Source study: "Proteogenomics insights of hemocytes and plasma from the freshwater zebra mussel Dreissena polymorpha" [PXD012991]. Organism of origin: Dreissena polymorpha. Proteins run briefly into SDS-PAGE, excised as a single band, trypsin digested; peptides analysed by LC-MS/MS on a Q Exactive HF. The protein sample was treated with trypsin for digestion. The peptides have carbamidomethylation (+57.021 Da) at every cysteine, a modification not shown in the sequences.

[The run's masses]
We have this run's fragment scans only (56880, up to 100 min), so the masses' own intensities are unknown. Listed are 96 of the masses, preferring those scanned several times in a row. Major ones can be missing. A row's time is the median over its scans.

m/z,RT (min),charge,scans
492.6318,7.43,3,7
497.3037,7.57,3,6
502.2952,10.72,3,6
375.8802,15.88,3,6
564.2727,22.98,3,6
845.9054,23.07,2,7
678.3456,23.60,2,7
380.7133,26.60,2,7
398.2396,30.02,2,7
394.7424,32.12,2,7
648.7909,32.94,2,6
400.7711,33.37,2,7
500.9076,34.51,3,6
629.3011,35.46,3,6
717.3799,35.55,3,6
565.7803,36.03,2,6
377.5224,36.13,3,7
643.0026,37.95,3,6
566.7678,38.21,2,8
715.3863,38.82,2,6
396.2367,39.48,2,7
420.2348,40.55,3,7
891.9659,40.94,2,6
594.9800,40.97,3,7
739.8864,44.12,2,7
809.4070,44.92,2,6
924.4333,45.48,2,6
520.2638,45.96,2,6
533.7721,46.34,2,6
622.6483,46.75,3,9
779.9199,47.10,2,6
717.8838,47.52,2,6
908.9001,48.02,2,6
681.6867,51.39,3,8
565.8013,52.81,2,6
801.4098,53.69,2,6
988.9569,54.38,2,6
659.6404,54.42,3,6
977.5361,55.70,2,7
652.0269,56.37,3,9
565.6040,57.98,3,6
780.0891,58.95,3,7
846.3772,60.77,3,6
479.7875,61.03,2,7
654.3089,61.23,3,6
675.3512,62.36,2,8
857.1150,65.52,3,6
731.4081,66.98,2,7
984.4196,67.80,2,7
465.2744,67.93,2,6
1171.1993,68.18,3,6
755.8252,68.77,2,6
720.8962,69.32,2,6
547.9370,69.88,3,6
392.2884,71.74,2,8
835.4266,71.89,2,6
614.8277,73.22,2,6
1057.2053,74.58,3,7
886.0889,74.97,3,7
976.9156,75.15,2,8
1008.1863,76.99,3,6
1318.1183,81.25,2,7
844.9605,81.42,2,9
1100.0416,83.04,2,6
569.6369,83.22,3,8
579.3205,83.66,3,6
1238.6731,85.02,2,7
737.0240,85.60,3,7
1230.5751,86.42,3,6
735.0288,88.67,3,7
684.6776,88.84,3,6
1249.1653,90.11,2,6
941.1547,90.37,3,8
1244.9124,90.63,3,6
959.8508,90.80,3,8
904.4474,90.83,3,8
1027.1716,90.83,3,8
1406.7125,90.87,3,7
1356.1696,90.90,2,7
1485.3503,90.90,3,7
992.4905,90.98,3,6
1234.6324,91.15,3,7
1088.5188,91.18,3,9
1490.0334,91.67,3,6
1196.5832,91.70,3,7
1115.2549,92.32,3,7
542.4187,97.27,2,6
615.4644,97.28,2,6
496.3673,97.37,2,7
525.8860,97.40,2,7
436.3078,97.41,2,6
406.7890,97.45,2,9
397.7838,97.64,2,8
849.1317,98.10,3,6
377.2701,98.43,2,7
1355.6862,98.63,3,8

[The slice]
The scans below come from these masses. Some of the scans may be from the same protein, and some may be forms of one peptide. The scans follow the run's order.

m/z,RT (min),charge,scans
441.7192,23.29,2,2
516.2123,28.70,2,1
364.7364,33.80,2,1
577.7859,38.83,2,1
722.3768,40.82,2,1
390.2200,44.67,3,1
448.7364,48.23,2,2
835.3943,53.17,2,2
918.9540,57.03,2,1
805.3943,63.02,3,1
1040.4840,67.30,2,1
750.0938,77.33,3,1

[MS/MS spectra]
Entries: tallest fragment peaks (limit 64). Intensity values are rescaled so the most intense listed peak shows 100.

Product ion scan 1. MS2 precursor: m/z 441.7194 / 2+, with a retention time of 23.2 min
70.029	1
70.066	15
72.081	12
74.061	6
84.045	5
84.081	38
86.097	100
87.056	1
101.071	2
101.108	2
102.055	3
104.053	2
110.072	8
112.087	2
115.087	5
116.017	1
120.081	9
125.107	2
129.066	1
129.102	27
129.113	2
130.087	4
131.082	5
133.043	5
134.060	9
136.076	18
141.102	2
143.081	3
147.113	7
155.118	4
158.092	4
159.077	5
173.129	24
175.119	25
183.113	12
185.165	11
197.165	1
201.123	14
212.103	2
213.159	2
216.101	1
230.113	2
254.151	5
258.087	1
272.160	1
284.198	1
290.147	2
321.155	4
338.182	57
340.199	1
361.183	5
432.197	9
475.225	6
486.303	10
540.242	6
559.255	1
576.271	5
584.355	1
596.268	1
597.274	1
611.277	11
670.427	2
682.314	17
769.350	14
Peaks accounted for: 86.097 is imm. L/I, 338.182 is y2, 175.119 is y1, 173.129 is a2, 136.076 is imm. Y, 682.314 is y6, 769.350 is y7, 201.123 is b2, 183.113 is b2-H2O, 611.277 is y5, 540.242 is y4, 254.151 is b3-H2O, 131.082 is internal-SA-CO, 115.087 is internal-AA-CO, 159.077 is internal-SA, 158.092 is y1-NH3, 321.155 is y2-NH3, 143.081 is internal-AA, 212.103 is internal-SAA-H2O, 112.087 is imm. R-NH3, 230.113 is internal-SAA, 129.113 is imm. R, 272.160 is b3
Best candidate: LSAASDYR (very strong)
Protein: Fibrinogen C-terminal domain-containing protein (DPMN_186126, A0A9D4DLQ6)

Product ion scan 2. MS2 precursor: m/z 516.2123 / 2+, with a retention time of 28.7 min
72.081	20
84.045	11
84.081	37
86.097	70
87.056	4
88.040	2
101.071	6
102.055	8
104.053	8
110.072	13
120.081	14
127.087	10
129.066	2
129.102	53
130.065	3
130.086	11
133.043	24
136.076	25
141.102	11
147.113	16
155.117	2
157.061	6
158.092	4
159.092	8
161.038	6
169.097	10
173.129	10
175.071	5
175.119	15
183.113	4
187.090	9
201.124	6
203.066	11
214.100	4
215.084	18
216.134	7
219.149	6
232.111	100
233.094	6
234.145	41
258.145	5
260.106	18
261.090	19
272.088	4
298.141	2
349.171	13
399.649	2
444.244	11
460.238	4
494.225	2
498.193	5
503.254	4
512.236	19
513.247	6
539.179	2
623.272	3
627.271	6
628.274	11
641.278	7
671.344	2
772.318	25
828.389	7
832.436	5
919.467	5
Peaks accounted for: 232.111 is a2, 129.102 is y1-H2O, 234.145 is y2, 84.081 is imm. K-NH3, 772.318 is y6, 136.076 is imm. Y, 133.043 is a1, 72.081 is imm. V, 512.236 is y4, 261.090 is internal-ME, 260.106 is b2, 147.113 is y1, 349.171 is y3, 130.086 is y1-NH3, 203.066 is internal-DS, 84.045 is imm. E-H2O, 104.053 is imm. M, 102.055 is imm. E, 641.278 is y5, 216.134 is y2-H2O, 233.094 is internal-ME-CO, 175.071 is internal-DS-CO, 623.272 is y5-H2O, 539.179 is internal-MEYD, 88.040 is imm. D, 494.225 is y4-H2O
Best candidate: CVMEYDSK (very strong)
Protein: Purine nucleoside phosphorylase (DPMN_126390, A0A9D4JY33)

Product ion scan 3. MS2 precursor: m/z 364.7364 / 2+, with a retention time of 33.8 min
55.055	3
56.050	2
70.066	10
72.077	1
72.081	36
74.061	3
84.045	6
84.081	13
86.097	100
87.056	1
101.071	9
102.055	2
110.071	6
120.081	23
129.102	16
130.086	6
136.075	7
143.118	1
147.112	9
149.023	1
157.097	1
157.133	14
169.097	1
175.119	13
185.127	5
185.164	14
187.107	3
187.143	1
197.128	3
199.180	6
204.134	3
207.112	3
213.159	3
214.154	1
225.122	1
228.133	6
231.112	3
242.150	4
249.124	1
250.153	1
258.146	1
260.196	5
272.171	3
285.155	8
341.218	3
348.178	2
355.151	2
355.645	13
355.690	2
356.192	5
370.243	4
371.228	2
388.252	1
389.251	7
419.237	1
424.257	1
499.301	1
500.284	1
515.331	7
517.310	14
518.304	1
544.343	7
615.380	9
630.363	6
Peaks accounted for: 86.097 is imm. L/I, 72.081 is imm. V, 129.102 is y1-H2O, 157.133 is a2, 84.081 is imm. K-NH3, 615.380 is y6, 147.112 is y1, 101.071 is imm. Q, 285.155 is internal-GVQ, 544.343 is y5, 228.133 is internal-VQ, 130.086 is y1-NH3, 84.045 is imm. Q-NH3, 185.127 is b2, 260.196 is y2, 356.192 is internal-AGVQ, 370.243 is y3-H2O, 242.150 is b3, 341.218 is b4, 371.228 is y3-NH3, 157.097 is internal-GV, 388.252 is y3, 214.154 is a3
Best candidate: LAGVQIK (strong)
Protein: DZIP3-like HEPN domain-containing protein (DPMN_171247, A0A9D4IFE0)

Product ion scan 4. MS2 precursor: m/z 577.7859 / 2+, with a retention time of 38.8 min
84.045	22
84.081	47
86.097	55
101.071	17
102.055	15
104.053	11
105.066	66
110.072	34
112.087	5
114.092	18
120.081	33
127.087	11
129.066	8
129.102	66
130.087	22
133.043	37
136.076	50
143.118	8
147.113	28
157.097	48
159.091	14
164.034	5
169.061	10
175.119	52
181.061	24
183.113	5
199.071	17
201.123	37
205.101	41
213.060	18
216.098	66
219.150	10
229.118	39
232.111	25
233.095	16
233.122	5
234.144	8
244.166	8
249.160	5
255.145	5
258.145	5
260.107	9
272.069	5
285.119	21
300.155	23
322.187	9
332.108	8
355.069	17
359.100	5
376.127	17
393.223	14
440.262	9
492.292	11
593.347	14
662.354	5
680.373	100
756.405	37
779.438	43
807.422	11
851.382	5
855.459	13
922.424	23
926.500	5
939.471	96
Peaks accounted for: 680.373 is y6, 939.471 is y8, 216.098 is b2, 175.119 is y1, 779.438 is y7, 133.043 is imm. C(cam), 120.081 is imm. F, 84.045 is imm. Q-NH3, 101.071 is imm. Q, 376.127 is b3, 199.071 is b2-NH3, 393.223 is y3, 492.292 is y4, 322.187 is y2, 359.100 is b3-NH3, 112.087 is imm. R-NH3
Best candidate: SQCVSTVAFR (very strong)
Protein: GPI-anchor transamidase (DPMN_152542, A0A9D4FHF8)
Probably mixed in: DLAVGGTTPAPR (2+), giving 229.118 is b2, 300.155 is b3, 440.262 is y4, 756.405 is y8, 926.500 is y10

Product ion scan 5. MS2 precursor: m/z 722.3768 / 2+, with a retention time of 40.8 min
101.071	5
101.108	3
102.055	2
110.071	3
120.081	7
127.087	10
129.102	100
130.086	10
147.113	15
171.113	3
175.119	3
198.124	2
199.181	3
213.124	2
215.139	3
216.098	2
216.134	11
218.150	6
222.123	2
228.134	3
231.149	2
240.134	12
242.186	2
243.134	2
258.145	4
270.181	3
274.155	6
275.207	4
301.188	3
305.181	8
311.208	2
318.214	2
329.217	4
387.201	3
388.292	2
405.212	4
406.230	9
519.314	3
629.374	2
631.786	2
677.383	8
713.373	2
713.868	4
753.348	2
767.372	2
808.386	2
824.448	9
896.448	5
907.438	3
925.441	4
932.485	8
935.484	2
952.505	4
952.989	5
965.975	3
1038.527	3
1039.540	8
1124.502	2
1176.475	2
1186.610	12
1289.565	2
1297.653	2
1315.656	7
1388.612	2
Peaks accounted for: 129.102 is y1-H2O, 147.113 is y1, 1186.610 is y11, 240.134 is b2-H2O, 130.086 is y1-NH3, 406.230 is y4, 824.448 is y8, 677.383 is y7, 1039.540 is y10, 305.181 is y3, 120.081 is imm. F, 1315.656 is y12, 218.150 is y2, 101.071 is imm. Q, 258.145 is b2, 925.441 is b8, 952.505 is y9, 405.212 is b3, 713.868 is precursor-NH3++, 519.314 is y5, 1038.527 is b9, 215.139 is internal-TI, 101.108 is a1, 387.201 is b3-H2O, 907.438 is b8-H2O, 102.055 is imm. E, 935.484 is y9-NH3, 767.372 is b6, 1297.653 is b12, 216.098 is internal-SQ, 713.373 is precursor-H2O++
Best candidate: KEFSQFGTITSAK (very strong)
Protein: RRM domain-containing protein (DPMN_183033, A0A9D4DQB0)

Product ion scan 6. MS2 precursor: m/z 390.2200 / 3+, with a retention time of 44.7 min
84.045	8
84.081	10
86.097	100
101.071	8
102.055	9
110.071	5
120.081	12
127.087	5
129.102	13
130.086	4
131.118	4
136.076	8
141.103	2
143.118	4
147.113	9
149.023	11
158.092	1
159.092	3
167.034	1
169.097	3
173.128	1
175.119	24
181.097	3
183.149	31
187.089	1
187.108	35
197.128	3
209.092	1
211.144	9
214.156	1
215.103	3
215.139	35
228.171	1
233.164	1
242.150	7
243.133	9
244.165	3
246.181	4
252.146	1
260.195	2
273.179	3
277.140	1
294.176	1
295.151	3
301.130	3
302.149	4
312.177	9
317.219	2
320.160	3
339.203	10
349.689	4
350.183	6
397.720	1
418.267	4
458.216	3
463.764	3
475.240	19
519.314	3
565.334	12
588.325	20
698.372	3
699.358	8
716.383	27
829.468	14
Peaks accounted for: 86.097 is imm. L/I, 215.139 is a2, 183.149 is internal-PL-CO, 716.383 is y5, 175.119 is y1, 588.325 is y4, 475.240 is y3, 829.468 is y6, 339.203 is internal-PLQ, 211.144 is internal-PL, 243.133 is b2, 312.177 is y2, 102.055 is imm. E, 136.076 is imm. Y, 101.071 is imm. Q, 699.358 is y5-NH3, 84.045 is imm. E-H2O, 242.150 is internal-LQ, 350.183 is y5-NH3++, 110.071 is imm. H, 295.151 is y2-NH3, 458.216 is y3-NH3, 463.764 is y7++, 301.130 is internal-YH, 158.092 is y1-NH3, 214.156 is internal-LQ-CO
Best candidate: IEPLQIYHR (very strong)
Protein: Uncharacterized protein (DPMN_066831, A0A9D3YYN3)

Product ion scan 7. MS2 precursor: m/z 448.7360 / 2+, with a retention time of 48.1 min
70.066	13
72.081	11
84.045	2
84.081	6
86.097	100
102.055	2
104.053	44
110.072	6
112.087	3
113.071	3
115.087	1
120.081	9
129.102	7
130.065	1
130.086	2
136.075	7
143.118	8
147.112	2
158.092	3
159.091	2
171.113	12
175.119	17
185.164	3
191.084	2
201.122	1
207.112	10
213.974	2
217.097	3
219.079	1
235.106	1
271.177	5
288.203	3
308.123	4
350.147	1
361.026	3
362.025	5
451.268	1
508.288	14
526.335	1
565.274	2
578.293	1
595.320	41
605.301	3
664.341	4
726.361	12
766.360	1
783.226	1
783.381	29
Peaks accounted for: 86.097 is imm. L/I, 104.053 is imm. M, 595.320 is y5, 783.381 is y7, 175.119 is y1, 508.288 is y4, 171.113 is b2, 726.361 is y6, 143.118 is a2, 136.075 is imm. Y, 271.177 is y2-NH3, 308.123 is internal-SGY, 158.092 is y1-NH3, 288.203 is y2, 112.087 is imm. R-NH3, 191.084 is internal-MS-CO, 578.293 is y5-NH3, 219.079 is internal-MS, 451.268 is y3, 766.360 is y7-NH3
Best candidate: LGMSGYLR (very strong)
Protein: Purine nucleoside phosphorylase (DPMN_126390, A0A9D4JY33)

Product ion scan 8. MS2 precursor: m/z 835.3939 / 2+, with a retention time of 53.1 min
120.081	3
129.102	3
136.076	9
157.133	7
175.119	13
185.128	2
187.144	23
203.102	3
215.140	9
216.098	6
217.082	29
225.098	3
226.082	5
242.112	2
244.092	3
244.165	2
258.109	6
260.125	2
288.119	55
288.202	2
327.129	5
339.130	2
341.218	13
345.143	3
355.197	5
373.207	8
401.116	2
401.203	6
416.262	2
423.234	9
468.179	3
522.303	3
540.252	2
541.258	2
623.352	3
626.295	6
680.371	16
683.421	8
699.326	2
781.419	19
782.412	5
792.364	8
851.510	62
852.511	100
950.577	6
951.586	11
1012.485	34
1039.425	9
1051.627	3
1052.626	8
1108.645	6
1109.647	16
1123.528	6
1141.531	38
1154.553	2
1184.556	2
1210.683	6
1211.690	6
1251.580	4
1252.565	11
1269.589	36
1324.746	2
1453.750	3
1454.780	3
Peaks accounted for: 288.119 is b3, 1141.531 is y10, 1269.589 is y11, 1012.485 is y9, 217.082 is b2, 781.419 is y7, 680.371 is y6, 175.119 is y1, 1252.565 is y11-NH3, 423.234 is y3, 373.207 is a4, 157.133 is internal-AI-CO, 626.295 is y11-H2O++, 258.109 is internal-QE, 401.203 is b4, 1123.528 is y10-H2O, 1251.580 is y11-H2O, 522.303 is y4, 623.352 is y5, 120.081 is imm. F, 260.125 is a3, 185.128 is internal-AI
Best candidate: TDAIQECATGTVFTR (very strong)
Protein: Uncharacterized protein (DPMN_042768, A0A9D4D1E3)

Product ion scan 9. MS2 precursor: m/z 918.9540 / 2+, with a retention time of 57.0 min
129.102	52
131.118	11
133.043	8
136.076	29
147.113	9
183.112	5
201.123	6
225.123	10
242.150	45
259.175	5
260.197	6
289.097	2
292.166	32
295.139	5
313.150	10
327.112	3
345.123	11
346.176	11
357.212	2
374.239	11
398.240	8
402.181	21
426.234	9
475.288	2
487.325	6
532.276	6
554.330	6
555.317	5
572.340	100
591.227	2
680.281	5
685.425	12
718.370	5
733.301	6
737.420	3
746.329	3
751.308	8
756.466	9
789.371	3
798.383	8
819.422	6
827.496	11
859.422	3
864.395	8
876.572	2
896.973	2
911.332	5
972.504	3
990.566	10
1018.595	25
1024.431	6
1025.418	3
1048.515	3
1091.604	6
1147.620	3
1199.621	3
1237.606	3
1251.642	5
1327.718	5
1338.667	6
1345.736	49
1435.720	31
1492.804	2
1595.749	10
Peaks accounted for: 572.340 is y5, 129.102 is y1-H2O, 242.150 is b2, 1435.720 is y13, 136.076 is imm. Y, 402.181 is b3, 685.425 is y6, 374.239 is y3, 345.123 is internal-CPS, 827.496 is y8, 990.566 is y9, 225.123 is b2-NH3, 1595.749 is y14, 313.150 is internal-PTN, 756.466 is y7, 147.113 is y1, 426.234 is internal-IPTN, 798.383 is y14++, 133.043 is imm. C(cam), 1338.667 is y12, 260.197 is y2, 1091.604 is y10, 554.330 is y5-H2O, 718.370 is y13++, 1251.642 is y11, 295.139 is internal-PTN-H2O, 555.317 is y5-NH3, 789.371 is y14-H2O++, 327.112 is internal-CPS-H2O, 289.097 is internal-QC, 357.212 is y3-NH3, 475.288 is y4
Best candidate: LQCPSCTYAAIPTNIK (very strong)
Protein: Uncharacterized protein (DPMN_066831, A0A9D3YYN3)

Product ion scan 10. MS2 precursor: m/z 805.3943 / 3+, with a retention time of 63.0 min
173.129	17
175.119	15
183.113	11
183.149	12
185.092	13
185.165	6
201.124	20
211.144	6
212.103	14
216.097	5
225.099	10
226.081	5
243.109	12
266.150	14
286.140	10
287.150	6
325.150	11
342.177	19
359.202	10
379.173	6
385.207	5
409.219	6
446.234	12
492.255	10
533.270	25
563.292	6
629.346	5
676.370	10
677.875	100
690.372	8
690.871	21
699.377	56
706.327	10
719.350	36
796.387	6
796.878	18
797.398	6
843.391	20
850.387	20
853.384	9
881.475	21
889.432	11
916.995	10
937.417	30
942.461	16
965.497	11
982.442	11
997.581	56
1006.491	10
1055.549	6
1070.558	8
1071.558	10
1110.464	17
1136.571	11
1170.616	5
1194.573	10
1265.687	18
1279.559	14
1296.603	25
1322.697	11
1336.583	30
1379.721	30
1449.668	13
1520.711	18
Peaks accounted for: 719.350 is y6, 1336.583 is y12, 937.417 is y8, 533.270 is y5, 201.124 is b2, 850.387 is y7, 342.177 is y3-NH3, 1520.711 is y14, 173.129 is a2, 175.119 is y1, 1279.559 is y11, 1449.668 is y13, 446.234 is y4, 183.113 is b2-H2O, 965.497 is b10, 359.202 is y3, 1006.491 is y19++, 492.255 is internal-PGSHI, 409.219 is internal-SHIA, 379.173 is internal-PGSH, 563.292 is internal-PGSHIA, 385.207 is b4-H2O
Best candidate: VTTTPGSHIALGPNMSMWSSPSR (very strong)
Protein: DZIP3-like HEPN domain-containing protein (DPMN_171247, A0A9D4IFE0)

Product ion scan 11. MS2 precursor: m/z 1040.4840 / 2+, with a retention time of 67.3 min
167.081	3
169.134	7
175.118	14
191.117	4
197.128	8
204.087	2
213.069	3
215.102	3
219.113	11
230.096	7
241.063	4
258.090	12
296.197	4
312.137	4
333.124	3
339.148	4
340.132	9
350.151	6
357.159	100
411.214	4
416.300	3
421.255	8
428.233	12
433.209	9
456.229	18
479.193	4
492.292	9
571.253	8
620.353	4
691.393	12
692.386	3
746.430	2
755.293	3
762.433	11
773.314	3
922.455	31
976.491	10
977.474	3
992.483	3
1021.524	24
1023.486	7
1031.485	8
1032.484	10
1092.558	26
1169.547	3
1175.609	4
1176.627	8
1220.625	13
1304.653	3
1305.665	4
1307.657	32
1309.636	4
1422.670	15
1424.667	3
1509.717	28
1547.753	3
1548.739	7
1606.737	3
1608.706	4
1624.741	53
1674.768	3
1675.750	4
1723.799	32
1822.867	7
Peaks accounted for: 357.159 is b3, 1624.741 is y15, 1307.657 is y12, 1723.799 is y16, 922.455 is y8, 1509.717 is y14, 1092.558 is y10, 1021.524 is y9, 456.229 is b4, 1422.670 is y13, 175.118 is y1, 1220.625 is y11, 691.393 is y6, 258.090 is b2, 428.233 is a4, 762.433 is y7, 219.113 is internal-AF, 492.292 is y4, 1031.485 is precursor-H2O++, 571.253 is b5, 197.128 is internal-PV, 421.255 is y3, 230.096 is a2, 169.134 is internal-PV-CO, 1822.867 is y17, 339.148 is b3-H2O, 620.353 is y5, 191.117 is internal-AF-CO, 296.197 is internal-PVV, 1606.737 is y15-H2O, 215.102 is internal-VD, 755.293 is b7-H2O, 773.314 is b7
Best candidate: CPVVDSDSQAVCAAQAFVR (very strong)
Protein: DZIP3-like HEPN domain-containing protein (DPMN_171247, A0A9D4IFE0)

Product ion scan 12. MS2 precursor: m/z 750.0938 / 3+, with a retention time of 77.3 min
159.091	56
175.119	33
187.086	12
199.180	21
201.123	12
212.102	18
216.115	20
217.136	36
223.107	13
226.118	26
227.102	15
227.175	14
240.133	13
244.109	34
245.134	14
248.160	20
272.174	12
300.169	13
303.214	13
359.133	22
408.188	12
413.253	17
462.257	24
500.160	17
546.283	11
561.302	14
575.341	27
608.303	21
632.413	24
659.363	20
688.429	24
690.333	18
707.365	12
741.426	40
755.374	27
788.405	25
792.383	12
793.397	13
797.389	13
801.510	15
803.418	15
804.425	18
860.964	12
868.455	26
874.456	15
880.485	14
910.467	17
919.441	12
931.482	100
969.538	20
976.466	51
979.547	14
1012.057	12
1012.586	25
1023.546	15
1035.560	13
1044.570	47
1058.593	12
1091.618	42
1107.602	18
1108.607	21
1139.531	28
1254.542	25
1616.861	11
Peaks accounted for: 931.482 is y8, 1044.570 is y9, 1091.618 is b10, 175.119 is y1, 632.413 is b6, 690.333 is y5, 803.418 is y6, 874.456 is y7, 561.302 is y4, 303.214 is y2, 1012.057 is y18++, 1616.861 is y14
Best candidate: KPPPIVPFTNILGALEEEKR (very strong)
Protein: Ig-like domain-containing protein (DPMN_096778, A0A9D4LAI4)
Probably mixed in: KIWCFGPEGTGPNLLIDVTK (3+), giving 248.160 is y2, 462.257 is y4, 575.341 is y5, 792.383 is b6, 801.510 is y7

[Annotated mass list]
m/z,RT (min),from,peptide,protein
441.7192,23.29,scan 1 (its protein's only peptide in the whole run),LSAASDYR,Fibrinogen C-terminal domain-containing protein (A0A9D4DLQ6) (rests on one peptide)
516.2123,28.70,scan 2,CVMEYDSK,Purine nucleoside phosphorylase (A0A9D4JY33)
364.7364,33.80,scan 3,LAGVQIK,DZIP3-like HEPN domain-containing protein (A0A9D4IFE0)
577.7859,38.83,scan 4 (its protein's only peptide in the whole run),SQCVSTVAFR,GPI-anchor transamidase (A0A9D4FHF8) (rests on one peptide)
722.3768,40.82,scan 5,KEFSQFGTITSAK,RRM domain-containing protein (A0A9D4DQB0)
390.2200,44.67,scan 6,IEPLQIYHR,Uncharacterized protein (A0A9D3YYN3)
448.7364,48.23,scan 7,LGMSGYLR,Purine nucleoside phosphorylase (A0A9D4JY33)
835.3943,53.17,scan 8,TDAIQECATGTVFTR,Uncharacterized protein (A0A9D4D1E3)
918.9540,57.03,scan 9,LQCPSCTYAAIPTNIK,Uncharacterized protein (A0A9D3YYN3)
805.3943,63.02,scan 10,VTTTPGSHIALGPNMSMWSSPSR,DZIP3-like HEPN domain-containing protein (A0A9D4IFE0)
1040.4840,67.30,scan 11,CPVVDSDSQAVCAAQAFVR,DZIP3-like HEPN domain-containing protein (A0A9D4IFE0)
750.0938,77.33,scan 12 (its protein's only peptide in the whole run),KPPPIVPFTNILGALEEEKR,Ig-like domain-containing protein (A0A9D4LAI4) (rests on one peptide)

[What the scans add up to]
- Scans 2 and 7: 2 peptides of Purine nucleoside phosphorylase (DPMN_126390, A0A9D4JY33). These scans cover residues 209-216 and 273-280 of its 310 residues.
- Scans 3, 10 and 11: 3 peptides of DZIP3-like HEPN domain-containing protein (DPMN_171247, A0A9D4IFE0). These scans cover residues 192-198, 548-570 and 742-760 of its 876 residues.
- Scans 6 and 9: 2 peptides of Uncharacterized protein (DPMN_066831, A0A9D3YYN3). These scans cover residues 22-37 and 98-106 of its 202 residues.